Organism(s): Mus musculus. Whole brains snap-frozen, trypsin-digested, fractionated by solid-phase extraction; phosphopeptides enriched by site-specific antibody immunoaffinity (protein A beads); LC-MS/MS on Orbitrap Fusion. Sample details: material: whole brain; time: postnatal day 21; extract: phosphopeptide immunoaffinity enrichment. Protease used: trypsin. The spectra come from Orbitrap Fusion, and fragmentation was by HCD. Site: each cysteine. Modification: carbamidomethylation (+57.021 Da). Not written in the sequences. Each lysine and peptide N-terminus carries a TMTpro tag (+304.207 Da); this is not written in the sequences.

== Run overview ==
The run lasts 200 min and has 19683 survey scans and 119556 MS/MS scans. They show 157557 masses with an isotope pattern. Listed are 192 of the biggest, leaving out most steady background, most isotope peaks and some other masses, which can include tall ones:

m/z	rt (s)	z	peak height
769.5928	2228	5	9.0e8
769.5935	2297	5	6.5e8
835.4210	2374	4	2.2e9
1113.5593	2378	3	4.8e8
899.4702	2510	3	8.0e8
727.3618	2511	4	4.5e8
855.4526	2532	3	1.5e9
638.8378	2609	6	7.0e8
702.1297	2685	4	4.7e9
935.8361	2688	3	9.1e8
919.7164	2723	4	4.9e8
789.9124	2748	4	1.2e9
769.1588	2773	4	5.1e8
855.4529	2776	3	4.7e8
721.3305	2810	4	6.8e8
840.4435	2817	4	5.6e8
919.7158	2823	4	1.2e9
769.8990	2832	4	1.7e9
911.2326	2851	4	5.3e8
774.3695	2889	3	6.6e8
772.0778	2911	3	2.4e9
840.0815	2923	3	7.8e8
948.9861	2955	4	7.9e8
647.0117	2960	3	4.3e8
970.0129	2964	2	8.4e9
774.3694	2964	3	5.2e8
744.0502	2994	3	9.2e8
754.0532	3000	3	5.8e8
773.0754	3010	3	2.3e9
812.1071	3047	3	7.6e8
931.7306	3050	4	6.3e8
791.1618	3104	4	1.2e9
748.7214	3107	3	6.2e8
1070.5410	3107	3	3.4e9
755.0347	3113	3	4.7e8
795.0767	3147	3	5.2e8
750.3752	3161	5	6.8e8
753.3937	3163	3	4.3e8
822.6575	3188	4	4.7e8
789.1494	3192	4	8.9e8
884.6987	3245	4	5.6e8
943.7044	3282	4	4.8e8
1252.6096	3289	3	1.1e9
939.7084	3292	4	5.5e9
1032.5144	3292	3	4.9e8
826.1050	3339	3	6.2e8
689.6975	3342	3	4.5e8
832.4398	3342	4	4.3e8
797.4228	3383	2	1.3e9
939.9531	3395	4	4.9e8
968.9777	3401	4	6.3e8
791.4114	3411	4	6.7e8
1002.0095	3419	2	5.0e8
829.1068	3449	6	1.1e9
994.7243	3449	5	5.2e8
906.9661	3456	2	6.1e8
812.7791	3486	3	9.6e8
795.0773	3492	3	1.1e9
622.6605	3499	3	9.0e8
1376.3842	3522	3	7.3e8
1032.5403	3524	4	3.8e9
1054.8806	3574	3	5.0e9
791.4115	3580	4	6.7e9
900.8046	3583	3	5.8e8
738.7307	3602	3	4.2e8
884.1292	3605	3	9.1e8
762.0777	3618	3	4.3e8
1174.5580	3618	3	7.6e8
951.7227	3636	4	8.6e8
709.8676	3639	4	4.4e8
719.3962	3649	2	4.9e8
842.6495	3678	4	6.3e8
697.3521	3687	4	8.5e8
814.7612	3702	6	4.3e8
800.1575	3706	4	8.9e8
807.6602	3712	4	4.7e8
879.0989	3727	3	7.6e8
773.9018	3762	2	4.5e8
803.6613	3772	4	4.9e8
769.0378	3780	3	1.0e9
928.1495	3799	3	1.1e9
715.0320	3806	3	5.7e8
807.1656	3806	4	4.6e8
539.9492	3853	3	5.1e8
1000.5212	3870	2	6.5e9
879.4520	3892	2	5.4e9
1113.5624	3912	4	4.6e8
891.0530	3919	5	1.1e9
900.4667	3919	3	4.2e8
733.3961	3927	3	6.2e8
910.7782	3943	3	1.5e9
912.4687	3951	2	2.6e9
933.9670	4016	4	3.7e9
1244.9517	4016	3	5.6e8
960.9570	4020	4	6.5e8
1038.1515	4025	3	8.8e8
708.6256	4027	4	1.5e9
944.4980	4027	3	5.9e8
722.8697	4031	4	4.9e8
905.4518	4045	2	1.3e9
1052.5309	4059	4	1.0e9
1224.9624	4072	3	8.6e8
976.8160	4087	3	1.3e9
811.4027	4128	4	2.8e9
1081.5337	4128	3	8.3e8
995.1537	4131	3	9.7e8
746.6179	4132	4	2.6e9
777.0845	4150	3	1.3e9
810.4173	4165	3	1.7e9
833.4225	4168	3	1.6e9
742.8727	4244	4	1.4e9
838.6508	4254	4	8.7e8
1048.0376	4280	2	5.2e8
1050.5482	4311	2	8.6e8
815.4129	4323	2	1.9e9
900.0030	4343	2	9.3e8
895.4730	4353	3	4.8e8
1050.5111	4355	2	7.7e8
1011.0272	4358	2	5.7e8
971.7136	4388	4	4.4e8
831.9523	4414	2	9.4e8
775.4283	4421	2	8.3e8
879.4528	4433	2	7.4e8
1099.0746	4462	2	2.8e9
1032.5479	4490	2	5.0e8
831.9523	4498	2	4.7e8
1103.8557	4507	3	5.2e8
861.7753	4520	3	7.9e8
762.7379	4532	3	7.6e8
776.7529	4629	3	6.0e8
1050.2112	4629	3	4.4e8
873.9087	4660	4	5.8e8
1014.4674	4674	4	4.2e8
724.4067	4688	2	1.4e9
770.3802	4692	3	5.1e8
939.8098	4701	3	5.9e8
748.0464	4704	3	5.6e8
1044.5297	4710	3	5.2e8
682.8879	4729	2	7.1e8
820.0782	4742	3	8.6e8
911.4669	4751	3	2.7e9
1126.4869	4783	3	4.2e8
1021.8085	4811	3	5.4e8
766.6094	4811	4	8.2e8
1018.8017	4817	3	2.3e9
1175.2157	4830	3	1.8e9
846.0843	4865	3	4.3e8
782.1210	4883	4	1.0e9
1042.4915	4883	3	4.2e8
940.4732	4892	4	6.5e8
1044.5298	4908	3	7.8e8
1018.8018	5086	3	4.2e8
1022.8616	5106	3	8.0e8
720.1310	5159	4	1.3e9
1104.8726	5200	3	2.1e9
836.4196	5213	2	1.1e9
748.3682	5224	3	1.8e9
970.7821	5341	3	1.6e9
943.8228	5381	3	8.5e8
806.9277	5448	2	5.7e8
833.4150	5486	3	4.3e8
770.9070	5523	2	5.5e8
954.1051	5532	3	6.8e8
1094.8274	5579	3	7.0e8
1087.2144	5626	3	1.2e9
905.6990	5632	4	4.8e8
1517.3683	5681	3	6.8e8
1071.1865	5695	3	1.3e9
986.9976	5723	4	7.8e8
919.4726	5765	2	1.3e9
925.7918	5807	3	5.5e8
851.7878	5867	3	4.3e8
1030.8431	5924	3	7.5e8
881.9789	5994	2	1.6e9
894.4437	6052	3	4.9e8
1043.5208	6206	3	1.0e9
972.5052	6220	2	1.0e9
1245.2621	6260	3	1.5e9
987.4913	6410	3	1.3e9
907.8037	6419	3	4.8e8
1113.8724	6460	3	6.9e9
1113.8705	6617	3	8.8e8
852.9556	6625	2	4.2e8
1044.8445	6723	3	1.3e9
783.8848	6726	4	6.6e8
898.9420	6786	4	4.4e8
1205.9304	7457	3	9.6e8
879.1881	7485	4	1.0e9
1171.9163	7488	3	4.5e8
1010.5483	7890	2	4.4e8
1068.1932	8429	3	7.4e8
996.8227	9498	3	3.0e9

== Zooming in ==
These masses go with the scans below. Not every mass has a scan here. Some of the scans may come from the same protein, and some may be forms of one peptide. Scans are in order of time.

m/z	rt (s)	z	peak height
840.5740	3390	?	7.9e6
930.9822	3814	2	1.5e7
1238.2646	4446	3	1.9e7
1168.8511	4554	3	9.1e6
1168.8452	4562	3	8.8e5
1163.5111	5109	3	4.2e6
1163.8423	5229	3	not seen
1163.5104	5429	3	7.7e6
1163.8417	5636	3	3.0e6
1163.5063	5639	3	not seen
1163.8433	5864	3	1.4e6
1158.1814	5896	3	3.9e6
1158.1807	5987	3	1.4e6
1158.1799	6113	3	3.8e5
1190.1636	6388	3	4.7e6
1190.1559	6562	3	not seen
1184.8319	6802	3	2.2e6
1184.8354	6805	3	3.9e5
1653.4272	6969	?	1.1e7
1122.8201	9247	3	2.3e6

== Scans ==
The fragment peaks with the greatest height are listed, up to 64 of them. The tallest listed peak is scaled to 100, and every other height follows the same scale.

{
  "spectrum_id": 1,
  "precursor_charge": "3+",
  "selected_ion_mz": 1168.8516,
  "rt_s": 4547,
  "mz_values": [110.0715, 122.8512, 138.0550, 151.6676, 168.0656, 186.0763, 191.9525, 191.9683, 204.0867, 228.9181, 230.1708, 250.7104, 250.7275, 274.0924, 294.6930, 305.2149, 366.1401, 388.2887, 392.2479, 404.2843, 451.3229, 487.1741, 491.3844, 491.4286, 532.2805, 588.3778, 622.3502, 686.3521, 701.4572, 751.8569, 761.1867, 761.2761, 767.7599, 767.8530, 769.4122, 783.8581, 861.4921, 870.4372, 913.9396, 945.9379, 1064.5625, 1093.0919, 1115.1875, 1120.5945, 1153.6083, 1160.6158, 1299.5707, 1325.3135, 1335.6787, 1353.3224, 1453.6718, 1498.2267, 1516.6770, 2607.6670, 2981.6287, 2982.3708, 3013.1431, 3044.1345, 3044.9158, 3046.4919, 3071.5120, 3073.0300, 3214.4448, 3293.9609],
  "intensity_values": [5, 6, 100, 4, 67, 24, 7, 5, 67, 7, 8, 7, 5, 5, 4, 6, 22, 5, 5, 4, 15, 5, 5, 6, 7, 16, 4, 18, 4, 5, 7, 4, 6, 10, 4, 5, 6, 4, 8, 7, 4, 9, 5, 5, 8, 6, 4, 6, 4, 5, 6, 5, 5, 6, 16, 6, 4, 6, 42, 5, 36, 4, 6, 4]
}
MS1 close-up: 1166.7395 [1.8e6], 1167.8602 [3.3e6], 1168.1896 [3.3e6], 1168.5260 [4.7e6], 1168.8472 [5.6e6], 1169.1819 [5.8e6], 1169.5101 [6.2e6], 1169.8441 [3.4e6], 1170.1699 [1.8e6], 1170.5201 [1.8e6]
Marked peaks:
* 451.3229 = y1
* 588.3778 = y2
* 294.6930 = y2^2+
* 701.4572 = y3
* 861.4921 = y4
* 532.2805 = y6^2+
* 392.2479 = b1
* 686.3521 = b3
* 870.4372 = b5
* 1516.6770 = b11
* 945.9379 = y14-H3PO4^2+
* 622.3502 = b3-CH4SO
* 1299.5707 = b9-H2O
* 110.0715 = imm(H)
* 305.2149 = intact tag
Possible peptides:
1. SM(+15.99)FPSCEGTAQPLDNS(+79.97)M(+15.99)GDSDCLHK (75%)
2. SM(+15.99)FPSCEGTAQPLDNSM(+15.99)GDS(+79.97)DCLHK (15%)
The peaks do not settle the modification site.
From: Cannabinoid receptor 1 (Cnr1, P47746)

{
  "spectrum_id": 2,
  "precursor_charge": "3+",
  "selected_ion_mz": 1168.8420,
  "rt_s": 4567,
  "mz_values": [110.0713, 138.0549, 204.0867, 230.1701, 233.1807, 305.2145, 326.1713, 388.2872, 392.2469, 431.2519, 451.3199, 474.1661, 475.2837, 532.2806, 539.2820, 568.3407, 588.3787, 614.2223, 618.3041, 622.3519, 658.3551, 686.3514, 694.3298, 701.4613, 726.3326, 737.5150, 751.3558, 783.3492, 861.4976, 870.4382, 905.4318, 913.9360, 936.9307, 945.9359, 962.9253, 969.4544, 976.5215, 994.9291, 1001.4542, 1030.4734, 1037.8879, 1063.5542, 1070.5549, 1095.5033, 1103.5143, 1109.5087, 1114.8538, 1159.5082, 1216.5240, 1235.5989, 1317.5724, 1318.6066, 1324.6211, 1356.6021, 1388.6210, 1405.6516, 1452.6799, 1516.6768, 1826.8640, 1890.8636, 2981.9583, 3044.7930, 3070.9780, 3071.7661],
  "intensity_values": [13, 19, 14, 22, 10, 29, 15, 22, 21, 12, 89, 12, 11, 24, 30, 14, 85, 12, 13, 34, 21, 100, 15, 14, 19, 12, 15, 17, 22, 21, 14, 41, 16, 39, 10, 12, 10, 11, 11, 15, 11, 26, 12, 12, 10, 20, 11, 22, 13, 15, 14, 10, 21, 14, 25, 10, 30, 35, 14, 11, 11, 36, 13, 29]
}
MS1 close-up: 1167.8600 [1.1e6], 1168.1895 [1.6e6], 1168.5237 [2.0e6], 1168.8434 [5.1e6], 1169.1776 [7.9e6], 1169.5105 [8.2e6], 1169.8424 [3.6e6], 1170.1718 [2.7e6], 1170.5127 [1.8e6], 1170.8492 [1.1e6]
Marked peaks:
* 451.3199 = y1
* 588.3787 = y2
* 701.4613 = y3
* 861.4976 = y4
* 431.2519 = y4^2+
* 976.5215 = y5
* 1063.5542 = y6
* 532.2806 = y6^2+
* 1235.5989 = y8
* 618.3041 = y8^2+
* 994.9291 = y14^2+
* 392.2469 = b1
* 539.2820 = b2
* 686.3514 = b3
* 870.4382 = b5
* 1030.4734 = b6
* 1159.5082 = b7
* 1216.5240 = b8
* 1317.5724 = b9
* 1388.6210 = b10
* 1516.6768 = b11
* 726.3326 = y10-H3PO4^2+
* 783.3492 = y11-H3PO4^2+
* 1890.8636 = y14-H3PO4
* 945.9359 = y14-H3PO4^2+
* 962.9253 = y14-CH4SO^2+
* 475.2837 = b2-CH4SO
* 622.3519 = b3-CH4SO
* 1324.6211 = b10-CH4SO
* 1452.6799 = b11-CH4SO
* 658.3551 = a3
* 326.1713 = internal PLD
* 474.1661 = internal PSCE
* 110.0713 = imm(H)
* 305.2145 = intact tag
Possible peptides:
1. SM(+15.99)FPSCEGTAQPLDNS(+79.97)M(+15.99)GDSDCLHK (99%)
From: Cannabinoid receptor 1 (Cnr1, P47746)

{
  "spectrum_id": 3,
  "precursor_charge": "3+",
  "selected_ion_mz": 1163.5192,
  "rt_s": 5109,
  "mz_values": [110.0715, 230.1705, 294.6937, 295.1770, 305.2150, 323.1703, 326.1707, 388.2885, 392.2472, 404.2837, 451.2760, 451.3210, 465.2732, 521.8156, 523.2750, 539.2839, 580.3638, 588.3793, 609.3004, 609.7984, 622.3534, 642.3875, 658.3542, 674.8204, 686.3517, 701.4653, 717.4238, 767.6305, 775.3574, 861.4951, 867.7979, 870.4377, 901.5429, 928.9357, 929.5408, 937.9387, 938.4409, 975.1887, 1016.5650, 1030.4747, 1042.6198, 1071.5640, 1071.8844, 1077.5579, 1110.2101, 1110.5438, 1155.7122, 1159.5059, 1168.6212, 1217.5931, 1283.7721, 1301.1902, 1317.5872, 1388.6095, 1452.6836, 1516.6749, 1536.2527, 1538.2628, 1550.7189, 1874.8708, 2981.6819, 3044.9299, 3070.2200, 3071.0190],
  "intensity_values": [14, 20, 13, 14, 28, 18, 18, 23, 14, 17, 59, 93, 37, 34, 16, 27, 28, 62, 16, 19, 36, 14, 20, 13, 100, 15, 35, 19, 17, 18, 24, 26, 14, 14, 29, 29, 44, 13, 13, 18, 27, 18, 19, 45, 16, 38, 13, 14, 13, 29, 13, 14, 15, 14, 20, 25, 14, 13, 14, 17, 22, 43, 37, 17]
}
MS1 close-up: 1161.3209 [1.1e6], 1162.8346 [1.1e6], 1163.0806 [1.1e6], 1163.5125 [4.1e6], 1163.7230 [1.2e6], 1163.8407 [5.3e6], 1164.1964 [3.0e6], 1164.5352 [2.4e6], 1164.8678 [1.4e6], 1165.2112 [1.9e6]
Relative to scan 2, this peptide measures about 15.97 Da lighter. Recurring here: that scan's b7, b9, b10, b11, y1, y2, y3 and y4.
Marked peaks:
* 451.3210 = y1
* 588.3793 = y2
* 294.6937 = y2^2+
* 701.4653 = y3
* 861.4951 = y4
* 392.2472 = b1
* 539.2839 = b2
* 686.3517 = b3
* 870.4377 = b5
* 1030.4747 = b6
* 1159.5059 = b7
* 1317.5872 = b9
* 1388.6095 = b10
* 1516.6749 = b11
* 523.2750 = y6-H3PO4^2+
* 1217.5931 = y8-H3PO4
* 609.3004 = y8-H3PO4^2+
* 674.8204 = y9-H3PO4^2+
* 775.3574 = y11-H3PO4^2+
* 1874.8708 = y14-H3PO4
* 937.9387 = y14-H3PO4^2+
* 622.3534 = b3-CH4SO
* 1452.6836 = b11-CH4SO
* 658.3542 = a3
* 326.1707 = internal PLD
* 110.0715 = imm(H)
* 305.2150 = intact tag
* 609.7984 = y8-H3PO4^2+ isotope
* 938.4409 = y14-H3PO4^2+ isotope
Possible peptides:
1. SM(+15.99)FPSCEGTAQPLDNSMGDS(+79.97)DCLHK (99%)
From: Cannabinoid receptor 1 (Cnr1, P47746)

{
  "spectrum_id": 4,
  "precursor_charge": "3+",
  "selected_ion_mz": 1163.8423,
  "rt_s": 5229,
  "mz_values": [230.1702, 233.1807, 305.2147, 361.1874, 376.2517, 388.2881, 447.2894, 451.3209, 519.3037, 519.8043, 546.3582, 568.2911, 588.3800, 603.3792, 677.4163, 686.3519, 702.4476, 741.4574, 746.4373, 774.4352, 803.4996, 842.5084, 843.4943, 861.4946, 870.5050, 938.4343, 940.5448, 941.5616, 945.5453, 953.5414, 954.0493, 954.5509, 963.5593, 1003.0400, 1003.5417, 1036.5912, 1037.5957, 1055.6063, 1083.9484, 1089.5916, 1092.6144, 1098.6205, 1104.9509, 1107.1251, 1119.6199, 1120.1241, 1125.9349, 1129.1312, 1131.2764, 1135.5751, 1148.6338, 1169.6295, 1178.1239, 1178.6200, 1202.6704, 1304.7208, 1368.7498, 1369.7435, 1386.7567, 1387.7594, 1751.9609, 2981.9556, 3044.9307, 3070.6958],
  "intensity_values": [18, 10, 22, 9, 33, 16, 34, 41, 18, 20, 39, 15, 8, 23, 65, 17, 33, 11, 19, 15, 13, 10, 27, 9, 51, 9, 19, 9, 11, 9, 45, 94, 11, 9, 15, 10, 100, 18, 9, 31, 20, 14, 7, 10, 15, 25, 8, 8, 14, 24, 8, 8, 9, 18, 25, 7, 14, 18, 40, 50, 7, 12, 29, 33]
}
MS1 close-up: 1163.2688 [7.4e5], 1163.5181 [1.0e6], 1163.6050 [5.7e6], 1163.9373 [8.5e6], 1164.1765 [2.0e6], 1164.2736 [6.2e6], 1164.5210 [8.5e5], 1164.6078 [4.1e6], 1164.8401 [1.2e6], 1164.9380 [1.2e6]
Marked peaks:
* 451.3209 = y1
* 588.3800 = y2
* 861.4946 = y4
* 686.3519 = b3
* 938.4343 = y14-NH3^2+
* 305.2147 = intact tag
Possible peptides:
1. SM(+15.99)FPS(+79.97)CEGTAQPLDNSMGDSDCLHK as its M+1 isotope (40%)
2. SM(+15.99)FPS(+79.97)CEGTAQPLDN(+0.98)SMGDSDCLHK (5%)
3. anything else (55%)
A deamidated peptide is hard to tell from a heavier isotope of the unmodified one.
From: Cannabinoid receptor 1 (Cnr1, P47746), if the peptide is right

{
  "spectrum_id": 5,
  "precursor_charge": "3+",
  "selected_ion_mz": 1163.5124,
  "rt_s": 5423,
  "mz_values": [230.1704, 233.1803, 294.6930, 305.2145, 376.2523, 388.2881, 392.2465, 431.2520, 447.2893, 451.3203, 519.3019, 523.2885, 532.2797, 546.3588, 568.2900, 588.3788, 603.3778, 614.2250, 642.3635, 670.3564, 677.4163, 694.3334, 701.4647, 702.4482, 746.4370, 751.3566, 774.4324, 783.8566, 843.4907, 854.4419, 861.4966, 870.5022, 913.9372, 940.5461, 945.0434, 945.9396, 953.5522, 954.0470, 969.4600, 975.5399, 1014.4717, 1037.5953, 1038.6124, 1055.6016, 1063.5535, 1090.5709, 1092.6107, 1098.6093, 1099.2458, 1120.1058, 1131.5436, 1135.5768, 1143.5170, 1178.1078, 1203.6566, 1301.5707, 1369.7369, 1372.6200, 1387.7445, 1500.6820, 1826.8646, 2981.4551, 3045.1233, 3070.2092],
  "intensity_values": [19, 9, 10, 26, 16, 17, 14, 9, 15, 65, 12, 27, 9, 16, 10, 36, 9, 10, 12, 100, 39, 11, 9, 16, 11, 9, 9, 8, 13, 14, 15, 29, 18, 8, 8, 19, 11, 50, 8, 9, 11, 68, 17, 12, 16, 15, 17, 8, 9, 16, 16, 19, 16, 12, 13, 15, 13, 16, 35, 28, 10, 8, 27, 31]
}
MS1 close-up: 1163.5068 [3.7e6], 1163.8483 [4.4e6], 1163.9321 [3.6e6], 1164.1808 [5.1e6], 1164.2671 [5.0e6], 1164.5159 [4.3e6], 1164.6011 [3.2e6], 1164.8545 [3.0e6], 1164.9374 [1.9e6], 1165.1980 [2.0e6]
Same precursor as scan 3, but 5 min later. A modification may sit on another residue here, which would move the fragments between the two sites. The peaks in common include scan 3's b1, y1, y2, y2^2+, y3 and y4.
Marked peaks:
* 451.3203 = y1
* 588.3788 = y2
* 294.6930 = y2^2+
* 701.4647 = y3
* 861.4966 = y4
* 431.2520 = y4^2+
* 1063.5535 = y6
* 532.2797 = y6^2+
* 392.2465 = b1
* 523.2885 = b2
* 670.3564 = b3
* 854.4419 = b5
* 1014.4717 = b6
* 1143.5170 = b7
* 1372.6200 = b10
* 1500.6820 = b11
* 945.9396 = y14-H3PO4^2+
* 642.3635 = a3
* 305.2145 = intact tag
Possible peptides:
1. SMFPSCEGTAQPLDNS(+79.97)M(+15.99)GDSDCLHK (99%)
From: Cannabinoid receptor 1 (Cnr1, P47746)

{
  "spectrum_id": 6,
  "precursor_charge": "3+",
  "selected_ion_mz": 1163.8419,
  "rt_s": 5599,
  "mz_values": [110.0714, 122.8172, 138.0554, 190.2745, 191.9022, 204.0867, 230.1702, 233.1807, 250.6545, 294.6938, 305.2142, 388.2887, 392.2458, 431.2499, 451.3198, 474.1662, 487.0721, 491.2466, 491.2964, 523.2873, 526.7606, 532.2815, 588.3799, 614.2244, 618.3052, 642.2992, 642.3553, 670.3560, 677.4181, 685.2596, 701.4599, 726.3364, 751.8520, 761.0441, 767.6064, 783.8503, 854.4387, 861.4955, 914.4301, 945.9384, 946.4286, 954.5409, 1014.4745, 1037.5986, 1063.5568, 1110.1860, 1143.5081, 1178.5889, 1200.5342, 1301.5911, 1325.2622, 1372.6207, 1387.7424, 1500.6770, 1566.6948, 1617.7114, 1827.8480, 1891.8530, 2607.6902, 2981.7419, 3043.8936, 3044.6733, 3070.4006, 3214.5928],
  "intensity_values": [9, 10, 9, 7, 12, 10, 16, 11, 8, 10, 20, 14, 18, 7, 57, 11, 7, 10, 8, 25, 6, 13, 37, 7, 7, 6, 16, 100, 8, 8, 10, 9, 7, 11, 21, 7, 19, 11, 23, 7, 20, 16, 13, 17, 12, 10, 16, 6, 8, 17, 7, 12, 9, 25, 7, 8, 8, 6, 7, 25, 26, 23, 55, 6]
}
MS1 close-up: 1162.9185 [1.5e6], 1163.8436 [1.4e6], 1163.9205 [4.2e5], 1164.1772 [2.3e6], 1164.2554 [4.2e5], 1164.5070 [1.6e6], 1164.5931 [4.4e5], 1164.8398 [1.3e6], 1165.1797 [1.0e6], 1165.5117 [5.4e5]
Relative to scan 3, this peptide measures about 0.97 Da heavier. Recurring here: that scan's b1, y1, y2, y2^2+, y3 and y4.
Marked peaks:
* 451.3198 = y1
* 588.3799 = y2
* 294.6938 = y2^2+
* 701.4599 = y3
* 861.4955 = y4
* 431.2499 = y4^2+
* 1063.5568 = y6
* 532.2815 = y6^2+
* 1178.5889 = y7
* 618.3052 = y8^2+
* 392.2458 = b1
* 523.2873 = b2
* 670.3560 = b3
* 854.4387 = b5
* 1014.4745 = b6
* 1143.5081 = b7
* 1200.5342 = b8
* 1301.5911 = b9
* 1372.6207 = b10
* 1500.6770 = b11
* 726.3364 = y10-H3PO4^2+
* 1566.6948 = y11-H3PO4
* 783.8503 = y11-H3PO4^2+
* 1891.8530 = y14-H3PO4
* 946.4286 = y14-H3PO4^2+
* 642.3553 = a3
* 474.1662 = internal PSCE
* 110.0714 = imm(H)
* 305.2142 = intact tag
Possible peptides:
1. SMFPSCEGTAQPLDN(+0.98)S(+79.97)M(+15.99)GDSDCLHK (90%)
From: Cannabinoid receptor 1 (Cnr1, P47746)

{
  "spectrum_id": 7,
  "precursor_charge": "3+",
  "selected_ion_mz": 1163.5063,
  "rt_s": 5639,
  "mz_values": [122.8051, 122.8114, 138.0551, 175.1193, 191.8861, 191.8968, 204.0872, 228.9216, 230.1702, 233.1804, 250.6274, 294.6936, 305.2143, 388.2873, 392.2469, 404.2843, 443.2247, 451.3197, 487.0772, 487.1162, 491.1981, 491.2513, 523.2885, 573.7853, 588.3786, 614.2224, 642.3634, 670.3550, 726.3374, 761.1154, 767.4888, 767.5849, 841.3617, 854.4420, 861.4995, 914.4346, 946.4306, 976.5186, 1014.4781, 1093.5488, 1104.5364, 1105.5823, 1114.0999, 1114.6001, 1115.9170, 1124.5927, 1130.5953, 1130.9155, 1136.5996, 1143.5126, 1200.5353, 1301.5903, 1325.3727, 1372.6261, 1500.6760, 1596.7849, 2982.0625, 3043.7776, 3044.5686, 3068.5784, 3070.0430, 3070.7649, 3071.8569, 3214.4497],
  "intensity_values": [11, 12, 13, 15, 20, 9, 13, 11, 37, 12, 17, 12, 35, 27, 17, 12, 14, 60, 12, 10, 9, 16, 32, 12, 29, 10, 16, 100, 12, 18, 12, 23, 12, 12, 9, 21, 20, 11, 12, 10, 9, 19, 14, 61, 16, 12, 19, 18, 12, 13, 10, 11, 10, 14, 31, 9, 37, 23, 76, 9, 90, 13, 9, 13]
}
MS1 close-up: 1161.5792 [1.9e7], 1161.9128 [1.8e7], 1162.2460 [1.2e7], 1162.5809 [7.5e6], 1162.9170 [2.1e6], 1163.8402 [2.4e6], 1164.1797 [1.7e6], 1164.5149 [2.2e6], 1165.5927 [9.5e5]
The same precursor as scan 5, but 4 min later. Recurring here: scan 5's b6, b7, b10, b11, y1, y2, y2^2+ and y4.
Marked peaks:
* 451.3197 = y1
* 588.3786 = y2
* 294.6936 = y2^2+
* 861.4995 = y4
* 976.5186 = y5
* 392.2469 = b1
* 523.2885 = b2
* 670.3550 = b3
* 854.4420 = b5
* 1014.4781 = b6
* 1143.5126 = b7
* 1200.5353 = b8
* 1301.5903 = b9
* 1372.6261 = b10
* 1500.6760 = b11
* 726.3374 = y10-H3PO4^2+
* 642.3634 = a3
* 305.2143 = intact tag
Possible peptides:
1. SMFPSCEGTAQPLDNS(+79.97)M(+15.99)GDSDCLHK (70%)
2. SMFPSCEGTAQPLDNSM(+15.99)GDS(+79.97)DCLHK (25%)
The peaks do not settle the modification site.
From: Cannabinoid receptor 1 (Cnr1, P47746)

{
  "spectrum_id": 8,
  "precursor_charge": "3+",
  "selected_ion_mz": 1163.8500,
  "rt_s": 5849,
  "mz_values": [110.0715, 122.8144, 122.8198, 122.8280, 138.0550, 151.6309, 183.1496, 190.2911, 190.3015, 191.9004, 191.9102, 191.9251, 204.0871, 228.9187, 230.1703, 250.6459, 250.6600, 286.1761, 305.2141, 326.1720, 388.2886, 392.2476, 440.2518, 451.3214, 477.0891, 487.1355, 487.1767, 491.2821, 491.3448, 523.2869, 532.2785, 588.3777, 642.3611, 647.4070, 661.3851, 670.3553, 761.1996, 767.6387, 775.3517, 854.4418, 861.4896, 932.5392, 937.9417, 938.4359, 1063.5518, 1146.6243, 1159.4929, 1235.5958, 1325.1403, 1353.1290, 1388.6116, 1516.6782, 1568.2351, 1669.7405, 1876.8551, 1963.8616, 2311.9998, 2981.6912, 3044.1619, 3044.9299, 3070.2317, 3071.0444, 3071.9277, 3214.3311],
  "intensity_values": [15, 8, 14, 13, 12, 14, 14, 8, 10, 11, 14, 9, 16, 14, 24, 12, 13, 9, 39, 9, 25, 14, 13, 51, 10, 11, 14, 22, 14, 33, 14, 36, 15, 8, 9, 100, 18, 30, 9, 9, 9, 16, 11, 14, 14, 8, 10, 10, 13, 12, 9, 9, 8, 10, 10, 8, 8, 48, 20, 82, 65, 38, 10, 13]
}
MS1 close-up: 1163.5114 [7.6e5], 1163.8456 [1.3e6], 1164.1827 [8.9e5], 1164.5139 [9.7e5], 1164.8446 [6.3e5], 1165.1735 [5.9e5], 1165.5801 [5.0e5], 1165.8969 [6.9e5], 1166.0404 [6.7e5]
Marked peaks:
* 451.3214 = y1
* 588.3777 = y2
* 861.4896 = y4
* 1063.5518 = y6
* 532.2785 = y6^2+
* 1235.5958 = y8
* 392.2476 = b1
* 523.2869 = b2
* 670.3553 = b3
* 854.4418 = b5
* 286.1761 = y2-NH3^2+
* 642.3611 = a3
* 326.1720 = internal PLD
* 110.0715 = imm(H)
* 305.2141 = intact tag
Possible peptides:
1. SMFPSCEGT(+79.97)AQPLDNSM(+15.99)GDSDCLHK as its M+1 isotope (50%)
2. SMFPSCEGTAQPLDNS(+79.97)M(+15.99)GDSDCLHK as its M+1 isotope (20%)
3. SMFPS(+79.97)CEGTAQPLDNSM(+15.99)GDSDCLHK as its M+1 isotope (10%)
4. anything else (20%)
The peaks do not settle the modification site.
From: Cannabinoid receptor 1 (Cnr1, P47746)

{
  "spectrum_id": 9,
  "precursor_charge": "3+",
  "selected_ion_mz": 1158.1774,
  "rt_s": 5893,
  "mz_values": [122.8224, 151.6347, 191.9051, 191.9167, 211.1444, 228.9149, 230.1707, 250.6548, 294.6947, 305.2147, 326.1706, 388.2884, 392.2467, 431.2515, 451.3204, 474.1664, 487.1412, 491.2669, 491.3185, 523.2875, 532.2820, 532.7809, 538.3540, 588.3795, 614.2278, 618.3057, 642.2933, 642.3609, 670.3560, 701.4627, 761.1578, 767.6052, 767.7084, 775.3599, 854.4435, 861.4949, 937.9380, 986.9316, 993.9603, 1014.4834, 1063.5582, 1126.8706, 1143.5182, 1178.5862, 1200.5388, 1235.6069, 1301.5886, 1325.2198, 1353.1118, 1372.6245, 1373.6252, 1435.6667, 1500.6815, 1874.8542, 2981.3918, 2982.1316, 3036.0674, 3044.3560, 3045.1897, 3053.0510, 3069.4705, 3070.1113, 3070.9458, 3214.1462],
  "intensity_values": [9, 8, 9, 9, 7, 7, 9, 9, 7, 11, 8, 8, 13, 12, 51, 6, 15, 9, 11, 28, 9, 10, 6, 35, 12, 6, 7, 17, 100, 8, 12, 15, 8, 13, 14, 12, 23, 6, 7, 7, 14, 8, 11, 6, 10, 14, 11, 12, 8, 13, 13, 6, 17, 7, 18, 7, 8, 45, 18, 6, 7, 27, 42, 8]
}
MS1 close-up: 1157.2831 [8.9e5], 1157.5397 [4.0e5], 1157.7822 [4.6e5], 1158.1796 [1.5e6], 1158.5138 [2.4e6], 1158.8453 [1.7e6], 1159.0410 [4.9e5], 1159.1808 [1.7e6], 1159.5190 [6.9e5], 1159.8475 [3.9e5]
Against scan 5, this peptide measures about 16.01 Da lighter. The peaks in common include that scan's y1, y2, y2^2+, y3, y4, y4^2+, y6 and y6^2+.
Marked peaks:
* 451.3204 = y1
* 588.3795 = y2
* 294.6947 = y2^2+
* 701.4627 = y3
* 861.4949 = y4
* 431.2515 = y4^2+
* 1063.5582 = y6
* 532.2820 = y6^2+
* 1178.5862 = y7
* 1235.6069 = y8
* 618.3057 = y8^2+
* 986.9316 = y14^2+
* 392.2467 = b1
* 523.2875 = b2
* 670.3560 = b3
* 854.4435 = b5
* 1014.4834 = b6
* 1143.5182 = b7
* 1200.5388 = b8
* 1301.5886 = b9
* 1372.6245 = b10
* 1500.6815 = b11
* 1435.6667 = y10-H3PO4
* 775.3599 = y11-H3PO4^2+
* 937.9380 = y14-H3PO4^2+
* 1353.1118 = y22-H3PO4^2+
* 642.3609 = a3
* 211.1444 = internal PL
* 326.1706 = internal PLD
* 474.1664 = internal PSCE
* 305.2147 = intact tag
* 532.7809 = y6^2+ isotope
* 1373.6252 = b10 isotope
Possible peptides:
1. SMFPSCEGTAQPLDNS(+79.97)MGDSDCLHK (99%)
From: Cannabinoid receptor 1 (Cnr1, P47746)

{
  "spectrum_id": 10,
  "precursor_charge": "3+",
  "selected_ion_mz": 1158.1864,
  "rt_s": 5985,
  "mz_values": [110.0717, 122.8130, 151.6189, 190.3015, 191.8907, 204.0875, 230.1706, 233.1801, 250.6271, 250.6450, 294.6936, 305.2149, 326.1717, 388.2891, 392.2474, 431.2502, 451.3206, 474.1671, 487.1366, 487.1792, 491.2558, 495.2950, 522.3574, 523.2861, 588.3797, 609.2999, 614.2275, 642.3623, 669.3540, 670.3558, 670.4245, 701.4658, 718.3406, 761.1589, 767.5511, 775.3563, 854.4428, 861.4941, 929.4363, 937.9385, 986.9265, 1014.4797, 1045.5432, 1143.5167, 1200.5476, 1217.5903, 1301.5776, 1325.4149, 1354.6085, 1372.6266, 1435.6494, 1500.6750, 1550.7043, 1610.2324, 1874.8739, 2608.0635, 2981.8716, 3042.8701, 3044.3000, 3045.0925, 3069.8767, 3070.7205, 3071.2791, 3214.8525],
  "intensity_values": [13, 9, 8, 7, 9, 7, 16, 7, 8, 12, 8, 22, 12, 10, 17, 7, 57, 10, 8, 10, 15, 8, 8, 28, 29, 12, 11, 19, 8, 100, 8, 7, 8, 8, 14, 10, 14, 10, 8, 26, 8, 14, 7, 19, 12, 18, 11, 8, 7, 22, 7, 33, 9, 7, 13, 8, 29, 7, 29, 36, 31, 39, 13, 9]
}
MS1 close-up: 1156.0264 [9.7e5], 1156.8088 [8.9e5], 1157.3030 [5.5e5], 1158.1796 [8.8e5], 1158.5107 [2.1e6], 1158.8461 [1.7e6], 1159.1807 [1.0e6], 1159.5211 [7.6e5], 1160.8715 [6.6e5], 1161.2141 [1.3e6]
The same precursor as scan 9, but 2 min later. A modification may sit on another residue here, which would move the fragments between the two sites. Recurring here: that scan's b11, y1, y2, y2^2+, y3, y4, y4^2+ and y14^2+.
Marked peaks:
* 451.3206 = y1
* 588.3797 = y2
* 294.6936 = y2^2+
* 701.4658 = y3
* 861.4941 = y4
* 431.2502 = y4^2+
* 986.9265 = y14^2+
* 392.2474 = b1
* 523.2861 = b2
* 670.3558 = b3
* 854.4428 = b5
* 1014.4797 = b6
* 1143.5167 = b7
* 1200.5476 = b8
* 1301.5776 = b9
* 1372.6266 = b10
* 1500.6750 = b11
* 1045.5432 = y6-H3PO4
* 1217.5903 = y8-H3PO4
* 609.2999 = y8-H3PO4^2+
* 1435.6494 = y10-H3PO4
* 718.3406 = y10-H3PO4^2+
* 775.3563 = y11-H3PO4^2+
* 1874.8739 = y14-H3PO4
* 937.9385 = y14-H3PO4^2+
* 1354.6085 = b10-H2O
* 495.2950 = a2
* 642.3623 = a3
* 326.1717 = internal PLD
* 474.1671 = internal PSCE
* 110.0717 = imm(H)
* 305.2149 = intact tag
Possible peptides:
1. SMFPSCEGTAQPLDNSMGDS(+79.97)DCLHK (99%)
From: Cannabinoid receptor 1 (Cnr1, P47746)

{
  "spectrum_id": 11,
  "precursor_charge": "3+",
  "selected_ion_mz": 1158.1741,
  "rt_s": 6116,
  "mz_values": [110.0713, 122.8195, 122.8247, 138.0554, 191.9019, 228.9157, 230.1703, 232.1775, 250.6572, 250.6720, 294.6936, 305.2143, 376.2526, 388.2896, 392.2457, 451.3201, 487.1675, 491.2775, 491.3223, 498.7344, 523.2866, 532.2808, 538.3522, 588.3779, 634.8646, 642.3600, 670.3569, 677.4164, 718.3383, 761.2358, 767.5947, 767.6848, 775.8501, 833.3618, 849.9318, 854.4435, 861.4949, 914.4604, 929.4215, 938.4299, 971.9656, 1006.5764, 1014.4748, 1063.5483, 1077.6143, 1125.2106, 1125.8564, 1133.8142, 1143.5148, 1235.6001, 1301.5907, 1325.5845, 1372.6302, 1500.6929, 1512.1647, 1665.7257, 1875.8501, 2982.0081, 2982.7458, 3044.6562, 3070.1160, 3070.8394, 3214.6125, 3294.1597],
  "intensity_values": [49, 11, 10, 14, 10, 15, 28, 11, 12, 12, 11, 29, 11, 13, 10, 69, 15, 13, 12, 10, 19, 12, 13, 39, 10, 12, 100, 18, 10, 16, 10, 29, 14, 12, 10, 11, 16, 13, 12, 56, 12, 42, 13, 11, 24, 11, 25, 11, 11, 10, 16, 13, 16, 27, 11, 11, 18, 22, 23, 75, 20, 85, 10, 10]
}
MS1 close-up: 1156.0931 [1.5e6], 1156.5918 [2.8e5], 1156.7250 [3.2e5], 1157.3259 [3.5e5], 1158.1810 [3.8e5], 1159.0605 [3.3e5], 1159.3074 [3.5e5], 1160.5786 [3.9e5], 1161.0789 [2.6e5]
Same precursor as scan 9, but 4 min later. Recurring here: that scan's b11, y1, y2, y2^2+, y4, y6, y6^2+ and y8.
Marked peaks:
* 451.3201 = y1
* 588.3779 = y2
* 294.6936 = y2^2+
* 861.4949 = y4
* 1063.5483 = y6
* 532.2808 = y6^2+
* 1235.6001 = y8
* 392.2457 = b1
* 523.2866 = b2
* 670.3569 = b3
* 854.4435 = b5
* 1014.4748 = b6
* 1143.5148 = b7
* 1301.5907 = b9
* 1372.6302 = b10
* 1500.6929 = b11
* 718.3383 = y10-H3PO4^2+
* 642.3600 = a3
* 110.0713 = imm(H)
* 305.2143 = intact tag
Possible peptides:
1. SMFPSCEGTAQPLDNS(+79.97)MGDSDCLHK (98%)
From: Cannabinoid receptor 1 (Cnr1, P47746)

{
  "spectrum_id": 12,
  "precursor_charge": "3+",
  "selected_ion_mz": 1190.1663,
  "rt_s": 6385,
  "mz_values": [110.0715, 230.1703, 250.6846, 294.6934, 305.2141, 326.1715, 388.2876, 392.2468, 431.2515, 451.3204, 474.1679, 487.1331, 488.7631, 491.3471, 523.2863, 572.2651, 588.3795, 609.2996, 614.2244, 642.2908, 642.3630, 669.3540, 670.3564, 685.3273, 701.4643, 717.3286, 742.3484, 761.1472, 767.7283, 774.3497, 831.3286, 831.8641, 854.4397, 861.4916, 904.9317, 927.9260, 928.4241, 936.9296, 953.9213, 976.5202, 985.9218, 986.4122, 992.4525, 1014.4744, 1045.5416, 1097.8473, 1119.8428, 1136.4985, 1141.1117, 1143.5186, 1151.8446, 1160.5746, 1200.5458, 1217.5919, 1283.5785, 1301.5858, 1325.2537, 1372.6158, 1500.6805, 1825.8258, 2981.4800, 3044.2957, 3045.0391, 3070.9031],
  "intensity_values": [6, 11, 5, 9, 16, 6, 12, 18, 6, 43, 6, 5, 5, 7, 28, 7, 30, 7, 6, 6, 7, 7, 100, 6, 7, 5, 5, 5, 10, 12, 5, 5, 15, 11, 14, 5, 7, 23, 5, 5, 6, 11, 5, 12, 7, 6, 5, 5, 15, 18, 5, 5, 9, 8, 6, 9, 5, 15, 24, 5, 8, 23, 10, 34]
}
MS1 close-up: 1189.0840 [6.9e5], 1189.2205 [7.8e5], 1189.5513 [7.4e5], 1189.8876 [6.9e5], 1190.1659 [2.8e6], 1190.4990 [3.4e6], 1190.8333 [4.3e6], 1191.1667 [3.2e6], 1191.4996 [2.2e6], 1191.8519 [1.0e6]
Against scan 2, the neutral mass is about 63.97 Da heavier. Recurring here: scan 2's b1, y1, y2, y3, y4, y4^2+ and y5.
Marked peaks:
* 451.3204 = y1
* 588.3795 = y2
* 294.6934 = y2^2+
* 701.4643 = y3
* 861.4916 = y4
* 431.2515 = y4^2+
* 976.5202 = y5
* 488.7631 = y5^2+
* 572.2651 = y6^2+
* 392.2468 = b1
* 523.2863 = b2
* 670.3564 = b3
* 854.4397 = b5
* 1014.4744 = b6
* 1143.5186 = b7
* 1200.5458 = b8
* 1301.5858 = b9
* 1372.6158 = b10
* 1500.6805 = b11
* 1825.8258 = b14
* 1045.5416 = y6-H3PO4
* 1160.5746 = y7-H3PO4
* 1217.5919 = y8-H3PO4
* 609.2996 = y8-H3PO4^2+
* 985.9218 = y14-H3PO4^2+
* 1283.5785 = b9-H2O
* 642.3630 = a3
* 326.1715 = internal PLD
* 474.1679 = internal PSCE
* 110.0715 = imm(H)
* 305.2141 = intact tag
Possible peptides:
1. SMFPSCEGTAQPLDNS(+79.97)M(+15.99)GDS(+79.97)DCLHK (99%)
From: Cannabinoid receptor 1 (Cnr1, P47746)

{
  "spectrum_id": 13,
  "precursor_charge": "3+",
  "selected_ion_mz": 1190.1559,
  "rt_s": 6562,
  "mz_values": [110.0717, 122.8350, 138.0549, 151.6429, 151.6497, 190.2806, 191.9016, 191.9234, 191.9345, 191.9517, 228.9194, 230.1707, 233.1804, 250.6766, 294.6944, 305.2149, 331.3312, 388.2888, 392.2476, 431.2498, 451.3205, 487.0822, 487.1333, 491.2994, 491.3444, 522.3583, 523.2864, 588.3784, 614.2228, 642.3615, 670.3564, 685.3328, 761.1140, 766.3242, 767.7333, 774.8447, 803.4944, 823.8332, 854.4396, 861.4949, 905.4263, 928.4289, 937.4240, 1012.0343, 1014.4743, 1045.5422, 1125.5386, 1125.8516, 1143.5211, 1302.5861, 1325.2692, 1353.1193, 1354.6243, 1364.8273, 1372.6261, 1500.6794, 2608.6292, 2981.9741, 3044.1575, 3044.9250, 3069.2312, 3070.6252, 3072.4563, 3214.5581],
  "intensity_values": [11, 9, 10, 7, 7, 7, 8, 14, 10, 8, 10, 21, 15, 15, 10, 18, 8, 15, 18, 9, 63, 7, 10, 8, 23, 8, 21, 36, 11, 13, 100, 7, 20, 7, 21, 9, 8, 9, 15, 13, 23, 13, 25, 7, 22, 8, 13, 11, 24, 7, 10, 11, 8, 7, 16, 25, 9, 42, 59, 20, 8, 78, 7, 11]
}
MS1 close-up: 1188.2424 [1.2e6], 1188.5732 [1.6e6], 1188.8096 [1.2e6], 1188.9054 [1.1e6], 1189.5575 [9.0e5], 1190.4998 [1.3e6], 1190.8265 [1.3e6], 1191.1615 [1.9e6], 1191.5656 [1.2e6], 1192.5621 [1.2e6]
The same precursor as scan 12, but 3 min later. Recurring here: that scan's b7, b10, b11, y1, y2, y2^2+, y4 and y4^2+.
Marked peaks:
* 451.3205 = y1
* 588.3784 = y2
* 294.6944 = y2^2+
* 861.4949 = y4
* 431.2498 = y4^2+
* 392.2476 = b1
* 523.2864 = b2
* 670.3564 = b3
* 854.4396 = b5
* 1014.4743 = b6
* 1143.5211 = b7
* 1372.6261 = b10
* 1500.6794 = b11
* 1045.5422 = y6-H3PO4
* 766.3242 = y10-H3PO4^2+
* 1354.6243 = b10-H2O
* 642.3615 = a3
* 110.0717 = imm(H)
* 305.2149 = intact tag
Possible peptides:
1. SMFPSCEGTAQPLDNS(+79.97)M(+15.99)GDS(+79.97)DCLHK (90%)
From: Cannabinoid receptor 1 (Cnr1, P47746)

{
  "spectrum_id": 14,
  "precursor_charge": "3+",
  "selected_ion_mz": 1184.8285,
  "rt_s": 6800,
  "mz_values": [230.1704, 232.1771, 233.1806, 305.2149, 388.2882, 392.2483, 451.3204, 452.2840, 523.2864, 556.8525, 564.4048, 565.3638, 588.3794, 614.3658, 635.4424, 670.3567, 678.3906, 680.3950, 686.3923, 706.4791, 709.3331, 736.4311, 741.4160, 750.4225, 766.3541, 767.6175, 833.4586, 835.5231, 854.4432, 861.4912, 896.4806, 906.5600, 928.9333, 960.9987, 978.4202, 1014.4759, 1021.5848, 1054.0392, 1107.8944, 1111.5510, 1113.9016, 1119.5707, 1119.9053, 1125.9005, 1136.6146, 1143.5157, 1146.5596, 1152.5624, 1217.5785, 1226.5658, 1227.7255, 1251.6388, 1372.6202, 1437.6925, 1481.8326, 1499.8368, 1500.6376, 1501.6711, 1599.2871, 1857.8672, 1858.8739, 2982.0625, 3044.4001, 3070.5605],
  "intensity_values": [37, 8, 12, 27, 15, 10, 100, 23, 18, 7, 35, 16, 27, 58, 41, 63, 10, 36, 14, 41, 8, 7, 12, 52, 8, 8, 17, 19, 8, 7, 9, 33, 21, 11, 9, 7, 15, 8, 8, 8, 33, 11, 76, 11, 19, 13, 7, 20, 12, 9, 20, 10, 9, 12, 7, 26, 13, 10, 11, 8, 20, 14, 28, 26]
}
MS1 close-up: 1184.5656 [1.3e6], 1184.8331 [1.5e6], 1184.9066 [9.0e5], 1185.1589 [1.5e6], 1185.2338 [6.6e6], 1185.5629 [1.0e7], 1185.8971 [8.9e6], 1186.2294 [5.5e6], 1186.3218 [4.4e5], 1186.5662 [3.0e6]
Against scan 10, this peptide measures about 79.93 Da heavier. The peaks in common include scan 10's b3, b5, b6, b7, b10, y1, y2 and y4.
Marked peaks:
* 451.3204 = y1
* 588.3794 = y2
* 861.4912 = y4
* 392.2483 = b1
* 523.2864 = b2
* 670.3567 = b3
* 854.4432 = b5
* 1014.4759 = b6
* 1143.5157 = b7
* 1372.6202 = b10
* 305.2149 = intact tag
Possible peptides:
1. SMFPSCEGTAQPLDNS(+79.97)MGDS(+79.97)DCLHK (75%)
2. SMFPSCEGT(+79.97)AQPLDNSMGDS(+79.97)DCLHK (10%)
3. SMFPSCEGT(+79.97)AQPLDNS(+79.97)MGDSDCLHK (5%)
The peaks do not settle the modification site.
From: Cannabinoid receptor 1 (Cnr1, P47746)

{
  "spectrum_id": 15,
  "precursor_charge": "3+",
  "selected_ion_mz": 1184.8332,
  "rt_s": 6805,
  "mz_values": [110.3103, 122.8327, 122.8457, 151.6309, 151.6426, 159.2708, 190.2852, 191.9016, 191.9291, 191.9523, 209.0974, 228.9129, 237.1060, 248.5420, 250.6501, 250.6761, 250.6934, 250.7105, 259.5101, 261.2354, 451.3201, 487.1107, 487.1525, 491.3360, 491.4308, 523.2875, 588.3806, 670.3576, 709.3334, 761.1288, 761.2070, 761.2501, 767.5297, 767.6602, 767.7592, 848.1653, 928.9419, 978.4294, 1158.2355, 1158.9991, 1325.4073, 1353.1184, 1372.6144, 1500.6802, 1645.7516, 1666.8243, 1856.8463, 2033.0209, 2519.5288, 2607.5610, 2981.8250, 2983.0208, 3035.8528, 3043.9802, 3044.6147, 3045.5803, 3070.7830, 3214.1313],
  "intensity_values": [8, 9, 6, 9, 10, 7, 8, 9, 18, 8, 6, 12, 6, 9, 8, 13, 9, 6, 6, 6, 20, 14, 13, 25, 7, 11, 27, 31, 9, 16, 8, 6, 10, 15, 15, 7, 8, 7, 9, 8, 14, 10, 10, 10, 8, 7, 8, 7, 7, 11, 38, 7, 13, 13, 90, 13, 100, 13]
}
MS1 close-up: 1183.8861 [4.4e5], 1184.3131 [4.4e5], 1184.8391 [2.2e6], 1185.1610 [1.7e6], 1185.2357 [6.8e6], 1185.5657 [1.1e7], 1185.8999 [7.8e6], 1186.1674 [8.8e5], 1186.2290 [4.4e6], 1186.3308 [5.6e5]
Against scan 10, this peptide measures about 79.94 Da heavier. The peaks in common include that scan's b2, b3, b10, b11, y1 and y2.
Marked peaks:
* 451.3201 = y1
* 588.3806 = y2
* 523.2875 = b2
* 670.3576 = b3
* 1372.6144 = b10
* 1500.6802 = b11
Possible peptides:
1. SMFPSCEGTAQPLDNS(+79.97)MGDS(+79.97)DCLHK (75%)
2. SMFPS(+79.97)CEGTAQPLDNS(+79.97)MGDSDCLHK (5%)
3. anything else (20%)
The peaks do not settle the modification site.
From: Cannabinoid receptor 1 (Cnr1, P47746), if the peptide is right

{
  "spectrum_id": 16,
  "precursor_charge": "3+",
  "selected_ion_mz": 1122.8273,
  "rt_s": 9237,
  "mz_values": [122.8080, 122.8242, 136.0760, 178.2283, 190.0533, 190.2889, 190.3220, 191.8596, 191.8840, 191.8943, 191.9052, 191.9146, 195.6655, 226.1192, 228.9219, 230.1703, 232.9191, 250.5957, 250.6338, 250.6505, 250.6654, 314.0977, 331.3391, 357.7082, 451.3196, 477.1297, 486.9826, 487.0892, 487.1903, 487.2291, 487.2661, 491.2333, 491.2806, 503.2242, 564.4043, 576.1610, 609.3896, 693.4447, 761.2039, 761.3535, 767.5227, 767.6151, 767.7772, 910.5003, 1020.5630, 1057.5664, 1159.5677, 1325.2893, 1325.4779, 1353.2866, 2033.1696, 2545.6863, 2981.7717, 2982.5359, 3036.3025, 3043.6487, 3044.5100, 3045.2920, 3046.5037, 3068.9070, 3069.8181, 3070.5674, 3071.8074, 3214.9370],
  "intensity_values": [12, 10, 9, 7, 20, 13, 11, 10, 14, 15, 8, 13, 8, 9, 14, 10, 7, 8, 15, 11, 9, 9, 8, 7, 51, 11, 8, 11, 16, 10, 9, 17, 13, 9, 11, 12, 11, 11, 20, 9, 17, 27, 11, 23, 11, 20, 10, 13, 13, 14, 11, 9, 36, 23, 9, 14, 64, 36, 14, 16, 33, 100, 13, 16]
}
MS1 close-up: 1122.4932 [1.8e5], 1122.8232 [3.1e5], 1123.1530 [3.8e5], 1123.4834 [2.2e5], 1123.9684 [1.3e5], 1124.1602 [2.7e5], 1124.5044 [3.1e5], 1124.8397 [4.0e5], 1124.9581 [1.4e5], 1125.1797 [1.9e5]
Marked peaks: nothing assigned
Possible peptides: unidentified

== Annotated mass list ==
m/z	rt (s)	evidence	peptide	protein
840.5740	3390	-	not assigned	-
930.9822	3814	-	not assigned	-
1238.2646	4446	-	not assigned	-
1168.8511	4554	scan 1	SM(+15.99)FPSCEGTAQPLDNS(+79.97)M(+15.99)GDSDCLHK (site uncertain)	Cnr1
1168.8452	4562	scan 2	SM(+15.99)FPSCEGTAQPLDNS(+79.97)M(+15.99)GDSDCLHK	Cnr1
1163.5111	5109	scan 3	SM(+15.99)FPSCEGTAQPLDNSMGDS(+79.97)DCLHK	Cnr1
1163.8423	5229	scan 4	SM(+15.99)FPS(+79.97)CEGTAQPLDNSMGDSDCLHK as its M+1 isotope (only a guess)	Cnr1, if the peptide is right
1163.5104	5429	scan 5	SMFPSCEGTAQPLDNS(+79.97)M(+15.99)GDSDCLHK	Cnr1
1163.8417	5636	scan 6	SMFPSCEGTAQPLDN(+0.98)S(+79.97)M(+15.99)GDSDCLHK	Cnr1
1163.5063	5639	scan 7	SMFPSCEGTAQPLDNS(+79.97)M(+15.99)GDSDCLHK (site uncertain)	Cnr1
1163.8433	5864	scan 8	SMFPSCEGT(+79.97)AQPLDNSM(+15.99)GDSDCLHK as its M+1 isotope (site uncertain)	Cnr1
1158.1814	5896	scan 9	SMFPSCEGTAQPLDNS(+79.97)MGDSDCLHK	Cnr1
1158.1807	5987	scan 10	SMFPSCEGTAQPLDNSMGDS(+79.97)DCLHK	Cnr1
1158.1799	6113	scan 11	SMFPSCEGTAQPLDNS(+79.97)MGDSDCLHK	Cnr1
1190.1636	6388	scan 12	SMFPSCEGTAQPLDNS(+79.97)M(+15.99)GDS(+79.97)DCLHK	Cnr1
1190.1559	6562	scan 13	SMFPSCEGTAQPLDNS(+79.97)M(+15.99)GDS(+79.97)DCLHK	Cnr1
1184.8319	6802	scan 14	SMFPSCEGTAQPLDNS(+79.97)MGDS(+79.97)DCLHK (site uncertain)	Cnr1
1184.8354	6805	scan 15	SMFPSCEGTAQPLDNS(+79.97)MGDS(+79.97)DCLHK (uncertain)	Cnr1, if the peptide is right
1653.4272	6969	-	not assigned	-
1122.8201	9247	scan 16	not assigned	-